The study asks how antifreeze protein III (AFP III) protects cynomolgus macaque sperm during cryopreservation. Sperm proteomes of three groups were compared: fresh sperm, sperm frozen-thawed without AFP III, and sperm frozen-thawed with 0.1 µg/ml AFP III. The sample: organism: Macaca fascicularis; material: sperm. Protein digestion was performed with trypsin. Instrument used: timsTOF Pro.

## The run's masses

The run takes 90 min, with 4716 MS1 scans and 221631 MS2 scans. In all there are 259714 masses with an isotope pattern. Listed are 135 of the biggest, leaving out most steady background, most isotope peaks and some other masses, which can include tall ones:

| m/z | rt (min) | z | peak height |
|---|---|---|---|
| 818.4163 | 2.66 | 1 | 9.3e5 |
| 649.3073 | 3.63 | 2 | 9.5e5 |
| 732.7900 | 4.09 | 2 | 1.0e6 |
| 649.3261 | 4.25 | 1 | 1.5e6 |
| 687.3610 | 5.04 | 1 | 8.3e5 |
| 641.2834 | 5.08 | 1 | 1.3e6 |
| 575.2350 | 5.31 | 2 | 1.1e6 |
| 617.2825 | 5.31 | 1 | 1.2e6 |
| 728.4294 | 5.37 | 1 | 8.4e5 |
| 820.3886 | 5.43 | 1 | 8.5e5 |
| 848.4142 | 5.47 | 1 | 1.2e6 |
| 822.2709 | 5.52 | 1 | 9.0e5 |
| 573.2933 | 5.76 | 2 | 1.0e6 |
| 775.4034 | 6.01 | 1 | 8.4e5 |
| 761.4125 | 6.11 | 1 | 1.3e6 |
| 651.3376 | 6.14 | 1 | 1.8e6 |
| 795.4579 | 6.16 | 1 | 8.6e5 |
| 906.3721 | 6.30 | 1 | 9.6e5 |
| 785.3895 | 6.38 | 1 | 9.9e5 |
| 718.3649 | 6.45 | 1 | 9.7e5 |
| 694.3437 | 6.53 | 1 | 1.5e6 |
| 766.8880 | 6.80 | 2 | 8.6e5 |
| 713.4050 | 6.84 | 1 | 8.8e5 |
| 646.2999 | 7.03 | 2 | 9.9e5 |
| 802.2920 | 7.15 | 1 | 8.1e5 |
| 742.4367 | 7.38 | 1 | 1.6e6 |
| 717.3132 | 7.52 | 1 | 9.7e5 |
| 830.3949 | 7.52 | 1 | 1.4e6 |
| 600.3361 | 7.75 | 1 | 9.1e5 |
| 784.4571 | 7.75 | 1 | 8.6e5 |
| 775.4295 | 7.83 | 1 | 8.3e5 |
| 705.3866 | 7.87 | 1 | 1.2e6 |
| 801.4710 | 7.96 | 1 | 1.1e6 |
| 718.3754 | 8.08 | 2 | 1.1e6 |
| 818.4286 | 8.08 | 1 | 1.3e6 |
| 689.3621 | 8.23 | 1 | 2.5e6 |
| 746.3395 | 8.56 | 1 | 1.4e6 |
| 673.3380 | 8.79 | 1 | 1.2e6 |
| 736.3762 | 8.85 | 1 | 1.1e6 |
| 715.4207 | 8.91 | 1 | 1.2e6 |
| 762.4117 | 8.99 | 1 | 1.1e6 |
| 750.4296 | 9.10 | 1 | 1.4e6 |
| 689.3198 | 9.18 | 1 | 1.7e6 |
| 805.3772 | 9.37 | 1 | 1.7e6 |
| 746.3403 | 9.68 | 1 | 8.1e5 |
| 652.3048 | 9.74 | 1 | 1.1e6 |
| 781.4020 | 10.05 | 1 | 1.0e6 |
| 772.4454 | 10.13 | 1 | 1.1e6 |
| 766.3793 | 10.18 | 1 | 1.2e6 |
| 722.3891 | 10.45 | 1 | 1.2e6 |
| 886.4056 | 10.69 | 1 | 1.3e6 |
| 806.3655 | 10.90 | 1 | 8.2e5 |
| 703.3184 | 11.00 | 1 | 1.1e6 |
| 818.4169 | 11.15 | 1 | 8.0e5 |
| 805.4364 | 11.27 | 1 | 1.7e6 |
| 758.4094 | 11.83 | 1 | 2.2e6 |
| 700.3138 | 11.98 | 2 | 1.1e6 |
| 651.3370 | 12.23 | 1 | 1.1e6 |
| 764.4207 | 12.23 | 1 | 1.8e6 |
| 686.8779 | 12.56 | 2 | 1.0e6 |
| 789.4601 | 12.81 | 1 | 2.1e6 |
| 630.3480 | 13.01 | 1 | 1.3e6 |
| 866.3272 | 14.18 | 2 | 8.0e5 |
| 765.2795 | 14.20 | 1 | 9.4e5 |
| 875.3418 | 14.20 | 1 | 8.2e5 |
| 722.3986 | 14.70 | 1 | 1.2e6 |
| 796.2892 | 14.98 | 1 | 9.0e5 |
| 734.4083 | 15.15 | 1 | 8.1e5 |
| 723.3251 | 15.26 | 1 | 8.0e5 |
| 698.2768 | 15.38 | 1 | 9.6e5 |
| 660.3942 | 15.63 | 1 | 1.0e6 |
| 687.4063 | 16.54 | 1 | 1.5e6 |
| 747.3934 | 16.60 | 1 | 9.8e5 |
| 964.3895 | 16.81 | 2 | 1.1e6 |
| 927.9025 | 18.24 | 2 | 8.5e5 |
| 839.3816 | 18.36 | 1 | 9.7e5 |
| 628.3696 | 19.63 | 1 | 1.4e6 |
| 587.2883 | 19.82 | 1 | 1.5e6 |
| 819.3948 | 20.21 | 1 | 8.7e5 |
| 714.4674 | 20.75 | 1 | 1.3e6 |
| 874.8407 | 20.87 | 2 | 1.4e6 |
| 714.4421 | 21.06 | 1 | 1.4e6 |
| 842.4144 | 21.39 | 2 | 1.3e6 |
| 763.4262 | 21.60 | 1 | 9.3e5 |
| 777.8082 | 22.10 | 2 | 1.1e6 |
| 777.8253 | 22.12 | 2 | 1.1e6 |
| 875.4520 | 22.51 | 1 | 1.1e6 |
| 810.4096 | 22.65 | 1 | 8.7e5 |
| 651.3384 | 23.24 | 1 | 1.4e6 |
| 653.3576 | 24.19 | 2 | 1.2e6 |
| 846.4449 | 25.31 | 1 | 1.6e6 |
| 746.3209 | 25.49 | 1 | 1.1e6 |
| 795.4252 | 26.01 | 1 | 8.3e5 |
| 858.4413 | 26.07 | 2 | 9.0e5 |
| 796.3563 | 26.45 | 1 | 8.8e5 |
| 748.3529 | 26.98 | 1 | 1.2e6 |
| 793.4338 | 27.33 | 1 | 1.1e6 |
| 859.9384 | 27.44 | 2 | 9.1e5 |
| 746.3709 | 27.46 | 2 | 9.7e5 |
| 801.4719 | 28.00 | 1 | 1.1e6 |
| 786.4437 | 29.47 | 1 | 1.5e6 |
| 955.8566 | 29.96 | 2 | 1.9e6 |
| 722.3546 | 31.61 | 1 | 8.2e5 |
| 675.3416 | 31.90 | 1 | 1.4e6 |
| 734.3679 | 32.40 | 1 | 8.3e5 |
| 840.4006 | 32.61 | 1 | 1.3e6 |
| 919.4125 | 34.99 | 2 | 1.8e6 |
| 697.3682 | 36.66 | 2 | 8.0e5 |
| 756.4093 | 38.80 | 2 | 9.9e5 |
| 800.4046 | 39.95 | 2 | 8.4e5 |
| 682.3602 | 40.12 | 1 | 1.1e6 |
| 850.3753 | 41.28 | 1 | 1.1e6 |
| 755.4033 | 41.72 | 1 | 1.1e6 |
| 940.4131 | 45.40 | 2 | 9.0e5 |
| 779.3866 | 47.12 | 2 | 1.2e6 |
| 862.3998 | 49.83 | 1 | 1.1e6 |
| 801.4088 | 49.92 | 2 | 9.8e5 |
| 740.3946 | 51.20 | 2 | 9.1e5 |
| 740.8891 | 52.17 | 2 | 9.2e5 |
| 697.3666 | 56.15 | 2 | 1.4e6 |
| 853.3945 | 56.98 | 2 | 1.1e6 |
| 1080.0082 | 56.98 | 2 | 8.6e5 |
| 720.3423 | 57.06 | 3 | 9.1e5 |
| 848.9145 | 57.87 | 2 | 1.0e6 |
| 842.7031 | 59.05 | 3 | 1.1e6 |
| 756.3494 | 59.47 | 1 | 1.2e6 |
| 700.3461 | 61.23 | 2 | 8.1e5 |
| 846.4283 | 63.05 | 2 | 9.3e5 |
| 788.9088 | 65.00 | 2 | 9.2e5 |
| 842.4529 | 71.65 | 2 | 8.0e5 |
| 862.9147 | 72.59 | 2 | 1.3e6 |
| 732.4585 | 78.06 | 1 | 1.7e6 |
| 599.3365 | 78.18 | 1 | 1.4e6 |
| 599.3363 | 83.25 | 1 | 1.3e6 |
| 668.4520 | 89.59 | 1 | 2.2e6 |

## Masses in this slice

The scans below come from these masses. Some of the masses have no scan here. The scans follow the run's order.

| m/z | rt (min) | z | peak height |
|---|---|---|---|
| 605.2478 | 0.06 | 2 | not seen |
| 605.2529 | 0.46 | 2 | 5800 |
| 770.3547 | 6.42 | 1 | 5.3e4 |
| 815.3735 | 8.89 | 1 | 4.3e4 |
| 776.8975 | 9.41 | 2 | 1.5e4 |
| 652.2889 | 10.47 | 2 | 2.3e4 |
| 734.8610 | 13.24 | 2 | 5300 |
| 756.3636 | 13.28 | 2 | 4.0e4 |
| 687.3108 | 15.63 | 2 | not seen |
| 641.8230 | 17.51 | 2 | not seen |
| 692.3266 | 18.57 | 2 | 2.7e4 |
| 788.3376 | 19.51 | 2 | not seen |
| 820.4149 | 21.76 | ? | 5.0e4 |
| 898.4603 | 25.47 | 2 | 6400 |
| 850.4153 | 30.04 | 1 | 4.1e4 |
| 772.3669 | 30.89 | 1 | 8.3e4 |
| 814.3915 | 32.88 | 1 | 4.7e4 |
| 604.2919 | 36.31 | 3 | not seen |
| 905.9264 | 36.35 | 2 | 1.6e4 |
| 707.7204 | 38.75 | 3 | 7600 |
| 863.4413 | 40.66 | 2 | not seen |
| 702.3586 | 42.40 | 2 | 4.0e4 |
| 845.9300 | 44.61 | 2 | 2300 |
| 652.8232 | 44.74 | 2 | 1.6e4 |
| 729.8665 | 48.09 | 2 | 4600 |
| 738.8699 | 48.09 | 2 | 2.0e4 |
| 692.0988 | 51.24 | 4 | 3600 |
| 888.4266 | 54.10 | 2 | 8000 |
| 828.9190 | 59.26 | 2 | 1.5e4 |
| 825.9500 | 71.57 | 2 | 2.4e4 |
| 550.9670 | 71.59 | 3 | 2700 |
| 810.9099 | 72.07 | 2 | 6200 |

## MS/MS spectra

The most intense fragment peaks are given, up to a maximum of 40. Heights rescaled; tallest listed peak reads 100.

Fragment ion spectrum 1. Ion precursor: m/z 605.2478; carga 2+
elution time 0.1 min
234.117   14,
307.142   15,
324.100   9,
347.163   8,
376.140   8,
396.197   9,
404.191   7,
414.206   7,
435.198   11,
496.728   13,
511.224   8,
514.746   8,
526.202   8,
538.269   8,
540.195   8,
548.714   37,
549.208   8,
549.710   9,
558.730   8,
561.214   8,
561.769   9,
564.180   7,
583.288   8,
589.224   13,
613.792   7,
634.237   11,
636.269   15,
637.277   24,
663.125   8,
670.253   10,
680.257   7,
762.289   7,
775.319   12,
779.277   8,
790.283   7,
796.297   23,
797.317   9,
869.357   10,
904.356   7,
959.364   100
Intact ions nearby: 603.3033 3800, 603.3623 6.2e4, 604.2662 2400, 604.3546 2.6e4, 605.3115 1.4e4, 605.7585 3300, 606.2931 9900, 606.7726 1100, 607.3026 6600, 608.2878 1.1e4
ID: IHYC[+57.0215]SGGQC[+57.0215]K (confidence 90%)
Fragment ions: 307.142 -> y2+; 324.100 -> int(YC[+57.0215]); 396.197 -> b3-H2O+; 414.206 -> b3+; 435.198 -> y3+; 540.195 -> y9-NH3++; 548.714 -> y9++; 636.269 -> y6+; 775.319 -> b7+; 779.277 -> y7-NH3+; 796.297 -> y7+; 959.364 -> y8+

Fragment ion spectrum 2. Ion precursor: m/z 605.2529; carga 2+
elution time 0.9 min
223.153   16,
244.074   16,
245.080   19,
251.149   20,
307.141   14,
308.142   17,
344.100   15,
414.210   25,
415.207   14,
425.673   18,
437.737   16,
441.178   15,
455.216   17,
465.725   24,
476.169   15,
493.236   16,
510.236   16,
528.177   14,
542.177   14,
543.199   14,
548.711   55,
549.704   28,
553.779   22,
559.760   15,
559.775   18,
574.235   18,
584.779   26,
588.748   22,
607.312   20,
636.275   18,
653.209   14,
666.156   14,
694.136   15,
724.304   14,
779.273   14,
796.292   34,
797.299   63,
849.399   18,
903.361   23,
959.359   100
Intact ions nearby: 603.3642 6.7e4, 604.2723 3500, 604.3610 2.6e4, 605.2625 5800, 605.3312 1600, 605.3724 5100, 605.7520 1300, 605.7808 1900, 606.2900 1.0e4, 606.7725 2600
Same precursor as scan 1. Shared peaks include scan 1's b3+, y2+, y6+, y7+, y8+ and y9++.
ID: IHYC[+57.0215]SGGQC[+57.0215]K (confidence 99%)
Fragment ions: 223.153 -> a2+; 251.149 -> b2+; 307.141 -> y2+; 414.210 -> b3+; 548.711 -> y9++; 574.235 -> b4+; 636.275 -> y6+; 779.273 -> y7-NH3+; 796.292 -> y7+; 903.361 -> b8+; 959.359 -> y8+

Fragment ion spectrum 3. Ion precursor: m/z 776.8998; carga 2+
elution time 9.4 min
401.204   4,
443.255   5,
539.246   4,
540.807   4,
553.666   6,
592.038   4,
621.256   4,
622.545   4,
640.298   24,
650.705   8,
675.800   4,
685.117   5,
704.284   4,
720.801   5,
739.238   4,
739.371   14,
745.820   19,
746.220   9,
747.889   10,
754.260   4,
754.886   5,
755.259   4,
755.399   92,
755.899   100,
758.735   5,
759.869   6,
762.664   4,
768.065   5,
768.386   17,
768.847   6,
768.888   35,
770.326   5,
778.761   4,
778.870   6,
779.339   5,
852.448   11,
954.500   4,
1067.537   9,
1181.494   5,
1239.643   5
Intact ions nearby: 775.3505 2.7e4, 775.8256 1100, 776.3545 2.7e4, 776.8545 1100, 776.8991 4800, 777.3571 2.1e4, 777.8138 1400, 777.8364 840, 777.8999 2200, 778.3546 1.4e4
ID: K[+43.0058]GEKNTIVTSYNR (confidence 40%)
Fragment ions: 640.298 -> y5+; 739.371 -> y6+; 768.386 -> precursor-NH3++; 852.448 -> y7+; 1067.537 -> y9+

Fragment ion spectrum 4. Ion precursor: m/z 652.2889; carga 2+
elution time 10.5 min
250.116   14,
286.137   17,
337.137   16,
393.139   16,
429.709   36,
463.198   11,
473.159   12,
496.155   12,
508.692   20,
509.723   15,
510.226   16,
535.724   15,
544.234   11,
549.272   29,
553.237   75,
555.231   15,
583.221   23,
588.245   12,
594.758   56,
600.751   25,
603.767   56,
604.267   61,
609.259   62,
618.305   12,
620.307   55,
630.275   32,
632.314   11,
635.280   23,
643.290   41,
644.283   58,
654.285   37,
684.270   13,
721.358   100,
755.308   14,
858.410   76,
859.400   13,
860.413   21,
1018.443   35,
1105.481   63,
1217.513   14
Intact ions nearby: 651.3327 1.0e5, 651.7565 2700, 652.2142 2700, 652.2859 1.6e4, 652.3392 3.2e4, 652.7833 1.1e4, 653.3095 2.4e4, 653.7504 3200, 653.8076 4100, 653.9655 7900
ID: PTSC[+57.0215]HTAC[+57.0215]TLR (confidence 99%)
Fragment ions: 286.137 -> b3+; 429.709 -> y7++; 508.692 -> b9++; 509.723 -> y8++; 510.226 -> y8++ M+1; 544.234 -> y9-H2O++; 549.272 -> y4+; 553.237 -> y9++; 583.221 -> b5+; 594.758 -> y10-H2O++; 603.767 -> y10++; 604.267 -> y10++ M+1; 620.307 -> y5+; 643.290 -> precursor-H2O++; 684.270 -> b6+; 721.358 -> y6+; 755.308 -> b7+; 858.410 -> y7+; 1018.443 -> y8+; 1105.481 -> y9+

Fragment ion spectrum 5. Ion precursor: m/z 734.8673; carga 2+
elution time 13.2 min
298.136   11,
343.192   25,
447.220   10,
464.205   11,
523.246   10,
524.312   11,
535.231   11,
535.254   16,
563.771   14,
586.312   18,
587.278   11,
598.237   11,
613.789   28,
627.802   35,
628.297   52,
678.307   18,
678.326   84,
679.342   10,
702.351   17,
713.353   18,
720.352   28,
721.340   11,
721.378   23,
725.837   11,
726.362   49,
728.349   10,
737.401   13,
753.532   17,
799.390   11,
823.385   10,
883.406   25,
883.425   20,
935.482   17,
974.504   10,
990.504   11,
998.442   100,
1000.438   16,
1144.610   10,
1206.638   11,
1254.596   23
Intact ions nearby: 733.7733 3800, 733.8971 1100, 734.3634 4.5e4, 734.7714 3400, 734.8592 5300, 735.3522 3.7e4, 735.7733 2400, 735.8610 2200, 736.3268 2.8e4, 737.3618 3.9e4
ID: ITAGKDYSVSANSR (confidence 99%)
Fragment ions: 343.192 -> b4+; 447.220 -> y4+; 563.771 -> y10++; 586.312 -> b6+; 627.802 -> y12++; 628.297 -> y12++ M+1; 678.326 -> y13++; 702.351 -> y7-H2O+; 720.352 -> y7+; 726.362 -> precursor-NH3++; 883.425 -> y8+; 935.482 -> b9+; 998.442 -> y9+; 1254.596 -> y12+

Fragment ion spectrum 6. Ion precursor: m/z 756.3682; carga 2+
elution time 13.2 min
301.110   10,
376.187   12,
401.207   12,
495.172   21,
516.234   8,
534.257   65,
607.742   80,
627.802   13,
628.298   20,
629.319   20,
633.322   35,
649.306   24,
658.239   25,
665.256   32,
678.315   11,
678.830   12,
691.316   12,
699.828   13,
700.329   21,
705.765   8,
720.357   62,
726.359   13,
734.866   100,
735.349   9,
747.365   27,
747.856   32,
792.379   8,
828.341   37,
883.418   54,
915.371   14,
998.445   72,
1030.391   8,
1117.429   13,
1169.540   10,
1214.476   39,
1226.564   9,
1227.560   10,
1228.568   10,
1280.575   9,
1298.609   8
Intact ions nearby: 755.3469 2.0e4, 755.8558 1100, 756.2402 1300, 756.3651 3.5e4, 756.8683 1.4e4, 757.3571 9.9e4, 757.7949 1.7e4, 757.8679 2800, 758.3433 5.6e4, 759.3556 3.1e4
Against scan 5, this peptide measures about 43.00 Da heavier. Recurring here: scan 5's y7+, y8+ and y9+. Moved by the same mass, divided by the ion's charge: that scan's b6+ to 629.319, y12++ to 649.306, y13++ to 699.828.
ID: ITAGK[+43.0058]DYSVSANSR (confidence 90%)
Fragment ions: 376.187 -> y3+; 401.207 -> int(TAGK[+43.0058]); 534.257 -> y5+; 629.319 -> b6+; 633.322 -> y6+; 649.306 -> y12++; 691.316 -> y13-NH3++; 699.828 -> y13++; 700.329 -> y13++ M+1; 720.357 -> y7+; 747.365 -> precursor-H2O++; 747.856 -> precursor-NH3++; 792.379 -> b7+; 883.418 -> y8+; 998.445 -> y9+; 1169.540 -> y10+; 1226.564 -> y11+; 1227.560 -> y11+ M+1; 1228.568 -> y11+ M+2; 1280.575 -> y12-NH3+

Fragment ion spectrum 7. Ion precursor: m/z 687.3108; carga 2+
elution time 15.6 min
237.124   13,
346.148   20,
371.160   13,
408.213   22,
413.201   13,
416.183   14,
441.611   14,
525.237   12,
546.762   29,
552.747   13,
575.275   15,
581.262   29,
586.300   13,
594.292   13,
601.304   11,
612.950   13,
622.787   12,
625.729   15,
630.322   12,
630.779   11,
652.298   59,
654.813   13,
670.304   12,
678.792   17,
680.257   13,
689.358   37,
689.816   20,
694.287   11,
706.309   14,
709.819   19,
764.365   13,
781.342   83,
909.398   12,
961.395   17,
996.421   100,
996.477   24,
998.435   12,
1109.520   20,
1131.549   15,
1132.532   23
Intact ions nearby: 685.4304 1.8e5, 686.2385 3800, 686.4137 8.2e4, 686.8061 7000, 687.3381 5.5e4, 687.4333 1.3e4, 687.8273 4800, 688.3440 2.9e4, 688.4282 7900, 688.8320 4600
ID: YTISQEAYDQR (confidence 98%)
Fragment ions: 237.124 -> a2+; 575.275 -> b5-H2O+; 581.262 -> y4+; 652.298 -> y5+; 781.342 -> y6+; 909.398 -> y7+; 996.421 -> y8+; 1109.520 -> y9+

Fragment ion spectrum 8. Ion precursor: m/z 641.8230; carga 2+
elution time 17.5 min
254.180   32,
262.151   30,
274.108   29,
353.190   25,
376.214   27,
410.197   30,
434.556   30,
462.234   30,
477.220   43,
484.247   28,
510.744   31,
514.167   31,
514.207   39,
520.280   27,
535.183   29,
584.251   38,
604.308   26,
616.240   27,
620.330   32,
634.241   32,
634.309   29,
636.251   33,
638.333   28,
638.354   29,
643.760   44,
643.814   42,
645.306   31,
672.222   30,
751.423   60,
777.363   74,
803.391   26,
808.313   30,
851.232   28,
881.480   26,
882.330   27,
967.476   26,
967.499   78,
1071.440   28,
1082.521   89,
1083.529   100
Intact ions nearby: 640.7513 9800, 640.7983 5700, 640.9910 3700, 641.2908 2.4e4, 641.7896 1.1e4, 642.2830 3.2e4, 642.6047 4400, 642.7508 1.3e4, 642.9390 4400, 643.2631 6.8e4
ID: SIDSEIEAYKK (confidence 90%)
Fragment ions: 376.214 -> y6++; 484.247 -> y8++; 514.207 -> b5-H2O+; 620.330 -> y5-H2O+; 638.354 -> y5+; 645.306 -> b6+; 751.423 -> y6+; 967.499 -> y8+; 1082.521 -> y9+; 1083.529 -> y9+ M+1

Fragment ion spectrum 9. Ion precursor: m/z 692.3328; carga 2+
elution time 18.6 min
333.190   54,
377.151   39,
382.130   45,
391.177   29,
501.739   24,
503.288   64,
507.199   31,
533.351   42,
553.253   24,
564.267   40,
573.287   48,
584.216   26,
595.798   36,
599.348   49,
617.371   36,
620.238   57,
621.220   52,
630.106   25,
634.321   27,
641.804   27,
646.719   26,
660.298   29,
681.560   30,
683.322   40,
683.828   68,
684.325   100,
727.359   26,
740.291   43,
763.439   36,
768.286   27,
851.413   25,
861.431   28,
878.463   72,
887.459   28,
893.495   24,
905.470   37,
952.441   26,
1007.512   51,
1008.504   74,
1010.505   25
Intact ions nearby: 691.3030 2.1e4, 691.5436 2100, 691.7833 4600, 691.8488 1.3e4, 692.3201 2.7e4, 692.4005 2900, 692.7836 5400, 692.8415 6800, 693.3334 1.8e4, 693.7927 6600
ID: [-17.0265]-QQHEDFINTIR (confidence 99%)
Fragment ions: 377.151 -> b3+; 382.130 -> int(HED); 503.288 -> y4+; 564.267 -> y9-NH3++; 599.348 -> y5-NH3+; 621.220 -> b5+; 683.322 -> precursor-H2O++; 740.291 -> a6+; 763.439 -> y6+; 768.286 -> b6+; 861.431 -> y7-NH3+; 878.463 -> y7+; 1007.512 -> y8+

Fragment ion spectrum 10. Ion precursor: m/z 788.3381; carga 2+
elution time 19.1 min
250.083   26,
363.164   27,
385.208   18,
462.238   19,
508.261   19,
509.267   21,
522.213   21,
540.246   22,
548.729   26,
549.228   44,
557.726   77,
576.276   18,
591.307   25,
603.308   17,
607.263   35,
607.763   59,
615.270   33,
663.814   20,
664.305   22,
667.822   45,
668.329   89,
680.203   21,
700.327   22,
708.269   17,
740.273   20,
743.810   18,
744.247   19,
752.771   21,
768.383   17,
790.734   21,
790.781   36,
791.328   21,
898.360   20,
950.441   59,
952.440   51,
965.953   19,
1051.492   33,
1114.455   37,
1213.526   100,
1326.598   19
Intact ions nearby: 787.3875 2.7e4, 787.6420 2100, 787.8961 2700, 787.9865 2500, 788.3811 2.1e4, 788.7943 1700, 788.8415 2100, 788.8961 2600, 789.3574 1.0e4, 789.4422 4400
ID: SSEHVSEGETAVLAC[+57.0215] (confidence 55%)
Fragment ions: 250.083 -> y2+; 363.164 -> y3+; 462.238 -> y4+; 522.213 -> b10++; 540.246 -> b5+; 548.729 -> b11-H2O++; 557.726 -> b11++; 607.263 -> b12++; 663.814 -> b13++; 1114.455 -> b11+; 1213.526 -> b12+; 1326.598 -> b13+

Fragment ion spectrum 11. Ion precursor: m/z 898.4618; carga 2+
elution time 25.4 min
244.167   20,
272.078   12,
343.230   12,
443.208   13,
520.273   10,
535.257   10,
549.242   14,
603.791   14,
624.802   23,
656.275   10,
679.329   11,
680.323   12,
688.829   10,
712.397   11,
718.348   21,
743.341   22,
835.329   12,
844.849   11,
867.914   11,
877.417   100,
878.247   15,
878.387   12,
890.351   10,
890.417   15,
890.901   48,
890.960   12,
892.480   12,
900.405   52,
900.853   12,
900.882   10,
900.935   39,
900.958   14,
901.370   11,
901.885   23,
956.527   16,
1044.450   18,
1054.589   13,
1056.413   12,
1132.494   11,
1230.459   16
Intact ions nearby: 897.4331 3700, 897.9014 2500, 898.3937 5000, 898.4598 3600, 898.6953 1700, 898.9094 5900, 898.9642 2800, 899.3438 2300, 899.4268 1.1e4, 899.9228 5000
ID: KEEEQVPEQGLVSVPK (confidence 60%)
Fragment ions: 244.167 -> y2+; 343.230 -> y3+; 718.348 -> b13-H2O++; 956.527 -> y9+

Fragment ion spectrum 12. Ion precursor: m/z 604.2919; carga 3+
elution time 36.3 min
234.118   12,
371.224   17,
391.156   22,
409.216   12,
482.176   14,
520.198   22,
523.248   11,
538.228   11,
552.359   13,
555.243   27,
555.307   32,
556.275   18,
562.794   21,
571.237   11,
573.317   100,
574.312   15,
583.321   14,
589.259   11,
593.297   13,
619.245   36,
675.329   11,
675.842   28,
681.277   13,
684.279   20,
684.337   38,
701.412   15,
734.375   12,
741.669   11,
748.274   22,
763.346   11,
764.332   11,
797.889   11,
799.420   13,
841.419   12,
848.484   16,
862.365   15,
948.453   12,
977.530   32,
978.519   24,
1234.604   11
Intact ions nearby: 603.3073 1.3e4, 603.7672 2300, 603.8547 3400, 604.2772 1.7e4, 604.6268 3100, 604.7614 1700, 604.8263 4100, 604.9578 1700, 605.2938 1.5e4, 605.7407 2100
ID: EAGSVENFEFKPELSK (confidence 90%)
Fragment ions: 391.156 -> int(ENF); 520.198 -> int(ENFE); 555.243 -> b6-H2O+; 555.307 -> y5-H2O+; 562.794 -> y9++; 573.317 -> y5+; 675.329 -> y11-H2O++; 684.337 -> y11++; 701.412 -> y6+; 841.419 -> y15++; 848.484 -> y7+; 977.530 -> y8+

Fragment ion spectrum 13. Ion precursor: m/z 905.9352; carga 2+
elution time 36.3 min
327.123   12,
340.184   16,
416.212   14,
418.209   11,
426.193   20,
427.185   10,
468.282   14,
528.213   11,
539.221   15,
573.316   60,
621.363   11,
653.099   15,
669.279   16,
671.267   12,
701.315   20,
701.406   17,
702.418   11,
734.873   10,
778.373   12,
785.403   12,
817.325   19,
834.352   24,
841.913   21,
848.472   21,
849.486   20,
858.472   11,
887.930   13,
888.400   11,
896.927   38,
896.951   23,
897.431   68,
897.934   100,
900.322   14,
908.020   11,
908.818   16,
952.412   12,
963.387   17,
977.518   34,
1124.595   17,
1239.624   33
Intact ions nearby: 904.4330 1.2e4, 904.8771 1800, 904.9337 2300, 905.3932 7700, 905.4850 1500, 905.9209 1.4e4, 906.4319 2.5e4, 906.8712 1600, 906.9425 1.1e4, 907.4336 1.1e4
Same neutral mass as scan 12, at another charge and at about the same time. Shared peaks include that scan's y5+, y6+, y7+ and y8+.
ID: EAGSVENFEFKPELSK (confidence 90%)
Fragment ions: 327.123 -> b4-H2O+; 340.184 -> int(PEL); 426.193 -> b5-H2O+; 573.316 -> y5+; 669.279 -> b7-H2O+; 701.406 -> y6+; 817.325 -> b8-NH3+; 834.352 -> b8+; 848.472 -> y7+; 896.951 -> precursor-H2O++; 897.431 -> precursor-NH3++; 897.934 -> precursor-NH3++ M+1; 963.387 -> b9+; 977.518 -> y8+; 1124.595 -> y9+

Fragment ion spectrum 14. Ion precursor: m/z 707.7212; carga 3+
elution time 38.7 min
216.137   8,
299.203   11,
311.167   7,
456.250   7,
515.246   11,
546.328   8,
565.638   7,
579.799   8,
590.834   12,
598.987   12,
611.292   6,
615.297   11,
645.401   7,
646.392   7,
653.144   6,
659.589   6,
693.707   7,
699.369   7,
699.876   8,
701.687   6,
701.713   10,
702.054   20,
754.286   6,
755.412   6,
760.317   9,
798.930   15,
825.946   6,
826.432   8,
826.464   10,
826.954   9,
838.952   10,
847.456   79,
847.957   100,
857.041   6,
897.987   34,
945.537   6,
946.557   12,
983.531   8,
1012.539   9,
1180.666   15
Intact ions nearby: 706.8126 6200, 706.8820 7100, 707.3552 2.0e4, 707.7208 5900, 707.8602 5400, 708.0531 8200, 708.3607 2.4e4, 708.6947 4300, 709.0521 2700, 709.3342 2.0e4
ID: VGGLTPSLSEPHSTLVTVK[+43.0058]R (confidence 30%)
Fragment ions: 546.328 -> y4+; 590.834 -> y10++; 611.292 -> int(PSLSEP); 645.401 -> y5+; 701.713 -> precursor-H2O+++; 702.054 -> precursor-NH3+++; 755.412 -> y13++; 798.930 -> y14++; 847.456 -> y15++; 847.957 -> y15++ M+1; 897.987 -> y16++; 946.557 -> y8+; 1180.666 -> y10+

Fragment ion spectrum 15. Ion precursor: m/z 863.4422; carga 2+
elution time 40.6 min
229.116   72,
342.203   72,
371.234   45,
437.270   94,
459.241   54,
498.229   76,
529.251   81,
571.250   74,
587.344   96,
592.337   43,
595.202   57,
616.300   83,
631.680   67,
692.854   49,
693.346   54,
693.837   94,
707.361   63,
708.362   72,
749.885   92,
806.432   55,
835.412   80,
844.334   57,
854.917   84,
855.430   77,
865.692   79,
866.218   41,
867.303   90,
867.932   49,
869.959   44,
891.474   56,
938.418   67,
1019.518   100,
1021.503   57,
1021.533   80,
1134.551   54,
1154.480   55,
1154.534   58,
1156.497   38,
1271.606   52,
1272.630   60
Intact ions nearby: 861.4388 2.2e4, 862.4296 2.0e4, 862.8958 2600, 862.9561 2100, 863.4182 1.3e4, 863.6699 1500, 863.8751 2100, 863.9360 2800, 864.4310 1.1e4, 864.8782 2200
ID: DLLLHDQC[+57.0215]QITTLR (confidence 99%)
Fragment ions: 229.116 -> b2+; 342.203 -> b3+; 371.234 -> y3-H2O+; 437.270 -> b4-H2O+; 498.229 -> b8++; 592.337 -> b5+; 692.854 -> y11++; 707.361 -> b6+; 835.412 -> b7+; 854.917 -> precursor-NH3++; 891.474 -> y7+; 1019.518 -> y8+; 1134.551 -> y9+; 1271.606 -> y10+

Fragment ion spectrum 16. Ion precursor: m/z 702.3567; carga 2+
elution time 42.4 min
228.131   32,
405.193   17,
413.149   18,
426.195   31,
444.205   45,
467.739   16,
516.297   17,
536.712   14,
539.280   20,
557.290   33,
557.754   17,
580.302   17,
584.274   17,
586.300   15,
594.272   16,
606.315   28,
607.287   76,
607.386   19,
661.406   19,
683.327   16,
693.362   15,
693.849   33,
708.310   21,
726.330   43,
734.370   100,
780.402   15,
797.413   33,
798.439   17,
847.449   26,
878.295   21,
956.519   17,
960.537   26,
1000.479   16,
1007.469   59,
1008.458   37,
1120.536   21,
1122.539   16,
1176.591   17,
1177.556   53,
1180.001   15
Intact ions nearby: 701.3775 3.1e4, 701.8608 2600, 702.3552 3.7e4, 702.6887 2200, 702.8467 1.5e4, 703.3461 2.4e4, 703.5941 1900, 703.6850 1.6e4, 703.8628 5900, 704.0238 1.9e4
ID: no reliable match

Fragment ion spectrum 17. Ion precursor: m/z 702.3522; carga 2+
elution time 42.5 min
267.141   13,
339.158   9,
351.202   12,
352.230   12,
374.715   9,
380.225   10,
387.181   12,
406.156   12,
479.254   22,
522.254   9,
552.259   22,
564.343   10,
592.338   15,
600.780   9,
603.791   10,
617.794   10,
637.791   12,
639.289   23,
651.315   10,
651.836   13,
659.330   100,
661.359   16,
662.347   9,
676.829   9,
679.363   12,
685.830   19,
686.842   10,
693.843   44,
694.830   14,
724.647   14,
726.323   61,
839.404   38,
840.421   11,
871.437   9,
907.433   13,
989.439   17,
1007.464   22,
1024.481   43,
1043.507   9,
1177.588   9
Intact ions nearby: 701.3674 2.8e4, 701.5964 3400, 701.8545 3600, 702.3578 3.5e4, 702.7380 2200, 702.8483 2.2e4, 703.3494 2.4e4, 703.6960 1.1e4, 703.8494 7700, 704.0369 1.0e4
ID: no confident match

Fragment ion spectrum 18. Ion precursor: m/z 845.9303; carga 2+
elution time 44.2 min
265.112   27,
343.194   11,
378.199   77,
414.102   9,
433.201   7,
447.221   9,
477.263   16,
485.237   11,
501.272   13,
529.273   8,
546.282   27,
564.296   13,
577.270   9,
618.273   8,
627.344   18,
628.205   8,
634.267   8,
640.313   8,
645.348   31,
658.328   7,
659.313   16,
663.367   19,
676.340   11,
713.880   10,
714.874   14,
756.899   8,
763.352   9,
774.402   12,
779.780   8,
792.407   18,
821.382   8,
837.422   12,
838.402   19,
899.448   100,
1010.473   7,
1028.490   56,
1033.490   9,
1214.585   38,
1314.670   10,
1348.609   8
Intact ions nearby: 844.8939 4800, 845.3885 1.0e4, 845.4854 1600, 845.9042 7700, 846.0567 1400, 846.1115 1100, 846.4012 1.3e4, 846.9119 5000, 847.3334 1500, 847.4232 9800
ID: TYLVSVEPALDEQAR (confidence 99%)
Fragment ions: 265.112 -> b2+; 378.199 -> b3+; 477.263 -> b4+; 485.237 -> y4-H2O+; 546.282 -> b5-H2O+; 564.296 -> b5+; 618.273 -> y5+; 645.348 -> b6-H2O+; 663.367 -> b6+; 713.880 -> y13++; 774.402 -> b7-H2O+; 792.407 -> b7+; 837.422 -> precursor-NH3++; 899.448 -> y8+; 1010.473 -> y9-H2O+; 1028.490 -> y9+; 1214.585 -> y11+

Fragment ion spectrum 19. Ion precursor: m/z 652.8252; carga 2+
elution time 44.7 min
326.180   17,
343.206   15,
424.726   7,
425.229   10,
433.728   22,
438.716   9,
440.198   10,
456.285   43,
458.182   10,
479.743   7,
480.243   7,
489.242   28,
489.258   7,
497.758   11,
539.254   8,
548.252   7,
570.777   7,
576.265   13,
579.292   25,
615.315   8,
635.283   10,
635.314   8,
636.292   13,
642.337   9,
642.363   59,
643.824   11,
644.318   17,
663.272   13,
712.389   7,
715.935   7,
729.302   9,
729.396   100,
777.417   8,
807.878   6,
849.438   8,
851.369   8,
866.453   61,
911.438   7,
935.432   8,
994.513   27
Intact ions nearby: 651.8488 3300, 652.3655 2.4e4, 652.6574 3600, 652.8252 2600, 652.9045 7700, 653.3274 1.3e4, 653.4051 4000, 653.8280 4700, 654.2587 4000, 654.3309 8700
ID: FYQHSWLPAR (confidence 99%)
Fragment ions: 326.180 -> y3-NH3+; 343.206 -> y3+; 424.726 -> y7-H2O++; 433.728 -> y7++; 456.285 -> y4+; 489.242 -> y8-NH3++; 497.758 -> y8++; 570.777 -> y9-NH3++; 579.292 -> y9++; 635.283 -> a5+; 642.363 -> y5+; 643.824 -> precursor-H2O++; 644.318 -> precursor-NH3++; 663.272 -> b5+; 729.396 -> y6+; 849.438 -> y7-NH3+; 866.453 -> y7+; 994.513 -> y8+

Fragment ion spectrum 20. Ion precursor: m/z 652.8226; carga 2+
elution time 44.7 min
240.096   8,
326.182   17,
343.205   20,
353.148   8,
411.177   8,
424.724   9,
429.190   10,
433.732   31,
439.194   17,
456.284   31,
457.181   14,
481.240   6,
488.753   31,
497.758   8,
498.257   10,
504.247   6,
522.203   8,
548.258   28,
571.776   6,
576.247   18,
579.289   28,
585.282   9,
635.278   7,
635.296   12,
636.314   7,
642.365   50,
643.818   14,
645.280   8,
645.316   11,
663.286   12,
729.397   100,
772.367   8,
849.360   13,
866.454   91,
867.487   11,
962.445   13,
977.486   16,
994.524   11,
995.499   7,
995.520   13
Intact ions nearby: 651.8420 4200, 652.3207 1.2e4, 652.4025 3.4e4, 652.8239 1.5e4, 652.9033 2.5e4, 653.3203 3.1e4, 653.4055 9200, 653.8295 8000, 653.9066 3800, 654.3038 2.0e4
Same precursor as scan 19 and at about the same time. Recurring here: that scan's y4+, y5+, y6+, y7+, y7++, y8+, y8++ and y9++.
ID: FYQHSWLPAR (confidence 99%)
Fragment ions: 326.182 -> y3-NH3+; 343.205 -> y3+; 411.177 -> int(HSW); 424.724 -> y7-H2O++; 433.732 -> y7++; 439.194 -> b3+; 456.284 -> y4+; 488.753 -> y8-H2O++; 497.758 -> y8++; 498.257 -> y8++ M+1; 548.258 -> a4+; 576.247 -> b4+; 579.289 -> y9++; 642.365 -> y5+; 643.818 -> precursor-H2O++; 645.280 -> b5-H2O+; 663.286 -> b5+; 729.397 -> y6+; 849.360 -> b6+; 866.454 -> y7+; 962.445 -> b7+; 977.486 -> y8-NH3+; 994.524 -> y8+

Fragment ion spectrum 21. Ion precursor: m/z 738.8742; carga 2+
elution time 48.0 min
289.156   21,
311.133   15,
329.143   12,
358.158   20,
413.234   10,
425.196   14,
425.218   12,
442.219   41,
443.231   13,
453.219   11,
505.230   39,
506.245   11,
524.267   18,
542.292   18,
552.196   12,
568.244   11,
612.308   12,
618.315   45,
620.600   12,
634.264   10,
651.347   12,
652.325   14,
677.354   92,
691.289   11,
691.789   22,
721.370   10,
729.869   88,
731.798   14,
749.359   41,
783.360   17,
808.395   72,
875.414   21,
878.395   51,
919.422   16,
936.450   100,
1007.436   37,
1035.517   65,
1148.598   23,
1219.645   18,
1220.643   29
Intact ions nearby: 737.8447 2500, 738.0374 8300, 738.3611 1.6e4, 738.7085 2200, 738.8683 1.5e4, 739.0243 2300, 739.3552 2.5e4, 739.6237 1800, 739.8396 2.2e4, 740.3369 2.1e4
ID: QEALVQMPYLER (confidence 99%)
Fragment ions: 311.133 -> b3-H2O+; 329.143 -> b3+; 413.234 -> int(EALV); 425.196 -> b4-NH3+; 524.267 -> b5-NH3+; 652.325 -> b6-NH3+; 677.354 -> y5+; 729.869 -> precursor-H2O++; 783.360 -> b7-NH3+; 808.395 -> y6+; 919.422 -> y7-NH3+; 936.450 -> y7+; 1035.517 -> y8+; 1148.598 -> y9+; 1219.645 -> y10+

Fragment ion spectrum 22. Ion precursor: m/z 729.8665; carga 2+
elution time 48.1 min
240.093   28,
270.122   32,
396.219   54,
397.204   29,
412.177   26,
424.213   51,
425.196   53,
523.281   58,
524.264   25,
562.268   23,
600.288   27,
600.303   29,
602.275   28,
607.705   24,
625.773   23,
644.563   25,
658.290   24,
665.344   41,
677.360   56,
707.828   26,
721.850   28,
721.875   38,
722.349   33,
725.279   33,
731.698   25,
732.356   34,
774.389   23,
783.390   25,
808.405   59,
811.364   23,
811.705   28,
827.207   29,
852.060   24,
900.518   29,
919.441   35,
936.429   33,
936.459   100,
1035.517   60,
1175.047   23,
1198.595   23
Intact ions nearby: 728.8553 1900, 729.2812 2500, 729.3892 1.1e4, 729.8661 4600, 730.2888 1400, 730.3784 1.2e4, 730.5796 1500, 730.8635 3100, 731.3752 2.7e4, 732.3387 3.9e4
ID: QE[-18.0106]ALVQMPYLER (confidence 35%)
Fragment ions: 240.093 -> b2+; 396.219 -> a4+; 424.213 -> b4+; 523.281 -> b5+; 677.360 -> y5+; 808.405 -> y6+; 919.441 -> y7-NH3+; 936.459 -> y7+; 1035.517 -> y8+

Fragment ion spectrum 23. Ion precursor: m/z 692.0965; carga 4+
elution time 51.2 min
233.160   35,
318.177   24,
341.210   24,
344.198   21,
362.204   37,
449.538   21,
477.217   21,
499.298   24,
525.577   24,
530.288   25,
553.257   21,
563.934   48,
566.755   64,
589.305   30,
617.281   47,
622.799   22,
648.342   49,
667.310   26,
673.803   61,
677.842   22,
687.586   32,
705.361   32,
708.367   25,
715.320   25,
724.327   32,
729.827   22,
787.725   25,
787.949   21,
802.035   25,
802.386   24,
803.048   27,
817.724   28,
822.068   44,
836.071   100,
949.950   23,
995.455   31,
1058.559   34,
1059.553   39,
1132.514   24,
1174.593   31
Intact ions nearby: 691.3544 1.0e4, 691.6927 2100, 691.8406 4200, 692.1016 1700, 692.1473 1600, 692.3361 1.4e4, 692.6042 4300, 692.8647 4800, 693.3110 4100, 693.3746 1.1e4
ID: FLTPGLTHTMEQHVDPEALQK[+43.0058]MAK (confidence 25%); FLTPGLTHTMEQHVDPEALQKMAK[+43.0058] (confidence 10%)
Too few site-determining ions to place the modification firmly.
Fragment ions for the leading candidate: 233.160 -> a2+; 344.198 -> b3-H2O+; 362.204 -> b3+; 648.342 -> y5+; 687.586 -> precursor-H2O++++; 705.361 -> y12++; 949.950 -> y16++; 1058.559 -> y9+; 1059.553 -> y9+ M+1

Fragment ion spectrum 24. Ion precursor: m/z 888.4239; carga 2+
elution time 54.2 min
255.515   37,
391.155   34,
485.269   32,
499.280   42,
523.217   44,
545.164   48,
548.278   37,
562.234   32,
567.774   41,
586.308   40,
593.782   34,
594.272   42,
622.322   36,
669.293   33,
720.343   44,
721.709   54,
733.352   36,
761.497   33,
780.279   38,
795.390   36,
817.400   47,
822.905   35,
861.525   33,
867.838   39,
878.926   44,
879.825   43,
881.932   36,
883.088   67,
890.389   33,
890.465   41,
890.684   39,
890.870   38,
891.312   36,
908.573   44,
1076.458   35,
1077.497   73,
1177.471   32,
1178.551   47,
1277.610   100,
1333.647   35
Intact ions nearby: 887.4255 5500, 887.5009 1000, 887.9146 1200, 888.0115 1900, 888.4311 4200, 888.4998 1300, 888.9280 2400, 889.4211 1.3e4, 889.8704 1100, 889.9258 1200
ID: NVTALEAC[+57.0215]ALQYYFL (confidence 30%)
Fragment ions: 499.280 -> b5+; 733.352 -> y5+; 1077.497 -> y8+; 1277.610 -> y10+

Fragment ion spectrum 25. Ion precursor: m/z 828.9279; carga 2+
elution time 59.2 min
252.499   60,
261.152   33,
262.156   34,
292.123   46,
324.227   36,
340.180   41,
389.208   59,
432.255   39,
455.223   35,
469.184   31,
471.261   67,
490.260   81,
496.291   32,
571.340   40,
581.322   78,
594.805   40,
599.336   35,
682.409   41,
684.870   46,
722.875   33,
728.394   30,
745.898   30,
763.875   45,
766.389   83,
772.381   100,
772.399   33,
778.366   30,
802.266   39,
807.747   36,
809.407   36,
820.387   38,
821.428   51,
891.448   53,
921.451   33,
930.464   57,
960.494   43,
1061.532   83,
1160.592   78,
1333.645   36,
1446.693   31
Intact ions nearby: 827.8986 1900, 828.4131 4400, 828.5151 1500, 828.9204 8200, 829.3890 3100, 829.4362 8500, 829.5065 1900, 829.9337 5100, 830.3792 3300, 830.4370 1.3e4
ID: LPIEQFYYLTQNK (confidence 99%)
Fragment ions: 261.152 -> y2+; 324.227 -> b3+; 389.208 -> y3+; 490.260 -> y4+; 581.322 -> b5+; 728.394 -> b6+; 763.875 -> y12-NH3++; 772.399 -> y12++; 891.448 -> b7+; 1333.645 -> y10+

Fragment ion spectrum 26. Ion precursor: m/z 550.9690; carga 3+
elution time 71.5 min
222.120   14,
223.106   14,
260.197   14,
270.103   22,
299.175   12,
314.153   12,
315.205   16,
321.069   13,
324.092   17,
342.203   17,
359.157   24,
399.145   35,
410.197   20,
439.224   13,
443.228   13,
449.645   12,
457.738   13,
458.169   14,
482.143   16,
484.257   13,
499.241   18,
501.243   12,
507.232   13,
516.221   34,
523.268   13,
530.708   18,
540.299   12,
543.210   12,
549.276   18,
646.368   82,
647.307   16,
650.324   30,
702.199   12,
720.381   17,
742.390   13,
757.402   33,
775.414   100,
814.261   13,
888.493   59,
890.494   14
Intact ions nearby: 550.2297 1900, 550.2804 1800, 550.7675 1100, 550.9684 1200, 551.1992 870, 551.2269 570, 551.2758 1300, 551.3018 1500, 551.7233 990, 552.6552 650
ID: FVAFGQLIEGTEVLK (confidence 90%)
Fragment ions: 260.197 -> y2+; 646.368 -> y6+; 650.324 -> b6+; 757.402 -> y7-H2O+; 775.414 -> y7+; 888.493 -> y8+

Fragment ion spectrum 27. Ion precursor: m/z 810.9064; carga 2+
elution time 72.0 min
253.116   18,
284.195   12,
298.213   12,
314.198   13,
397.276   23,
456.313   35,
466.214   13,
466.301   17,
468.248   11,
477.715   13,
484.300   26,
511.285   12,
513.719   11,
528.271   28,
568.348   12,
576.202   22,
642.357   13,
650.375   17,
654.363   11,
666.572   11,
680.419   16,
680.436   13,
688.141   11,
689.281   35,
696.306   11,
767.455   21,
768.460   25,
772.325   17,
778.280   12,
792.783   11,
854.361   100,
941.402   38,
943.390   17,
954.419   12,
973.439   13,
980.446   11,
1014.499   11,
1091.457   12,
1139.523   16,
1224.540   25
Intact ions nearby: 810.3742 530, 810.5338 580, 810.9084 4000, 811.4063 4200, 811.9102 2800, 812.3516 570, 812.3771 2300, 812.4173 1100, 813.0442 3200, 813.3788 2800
ID: AVLLSPVSPSSGC[+57.0215]LSF (confidence 85%)
Fragment ions: 253.116 -> y2+; 284.195 -> b3+; 397.276 -> b4+; 456.313 -> a5+; 466.301 -> b5-H2O+; 484.300 -> b5+; 680.436 -> b7+; 767.455 -> b8+; 854.361 -> y8+; 941.402 -> y9+; 1224.540 -> y12+

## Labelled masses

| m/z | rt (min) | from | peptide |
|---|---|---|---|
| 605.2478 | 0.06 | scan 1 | IHYC[+57.0215]SGGQC[+57.0215]K |
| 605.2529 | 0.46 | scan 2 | IHYC[+57.0215]SGGQC[+57.0215]K |
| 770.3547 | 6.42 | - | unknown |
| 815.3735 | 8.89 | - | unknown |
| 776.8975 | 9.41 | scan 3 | K[+43.0058]GEKNTIVTSYNR (only a guess) |
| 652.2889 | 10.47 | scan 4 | PTSC[+57.0215]HTAC[+57.0215]TLR |
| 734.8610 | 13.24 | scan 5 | ITAGKDYSVSANSR |
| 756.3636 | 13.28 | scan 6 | ITAGK[+43.0058]DYSVSANSR |
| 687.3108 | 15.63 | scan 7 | YTISQEAYDQR |
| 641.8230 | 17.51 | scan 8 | SIDSEIEAYKK |
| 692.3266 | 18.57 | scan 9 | [-17.0265]-QQHEDFINTIR |
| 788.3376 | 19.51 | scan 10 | SSEHVSEGETAVLAC[+57.0215] (uncertain) |
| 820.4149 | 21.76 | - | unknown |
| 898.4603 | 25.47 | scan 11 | KEEEQVPEQGLVSVPK (uncertain) |
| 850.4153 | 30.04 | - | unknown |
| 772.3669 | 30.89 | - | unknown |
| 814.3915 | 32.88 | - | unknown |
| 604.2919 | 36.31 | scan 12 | EAGSVENFEFKPELSK |
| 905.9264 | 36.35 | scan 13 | EAGSVENFEFKPELSK |
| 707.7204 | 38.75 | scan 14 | VGGLTPSLSEPHSTLVTVK[+43.0058]R (only a guess) |
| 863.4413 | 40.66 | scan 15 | DLLLHDQC[+57.0215]QITTLR |
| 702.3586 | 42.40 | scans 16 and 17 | unknown |
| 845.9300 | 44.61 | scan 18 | TYLVSVEPALDEQAR |
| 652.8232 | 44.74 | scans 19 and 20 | FYQHSWLPAR |
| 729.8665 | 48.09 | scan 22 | QE[-18.0106]ALVQMPYLER (only a guess) |
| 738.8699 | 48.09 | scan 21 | QEALVQMPYLER |
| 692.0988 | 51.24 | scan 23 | FLTPGLTHTMEQHVDPEALQK[+43.0058]MAK (only a guess) |
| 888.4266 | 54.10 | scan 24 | NVTALEAC[+57.0215]ALQYYFL (only a guess) |
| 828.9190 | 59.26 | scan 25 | LPIEQFYYLTQNK |
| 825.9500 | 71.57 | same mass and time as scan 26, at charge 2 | FVAFGQLIEGTEVLK |
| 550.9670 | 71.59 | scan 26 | FVAFGQLIEGTEVLK |
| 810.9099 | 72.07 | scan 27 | AVLLSPVSPSSGC[+57.0215]LSF |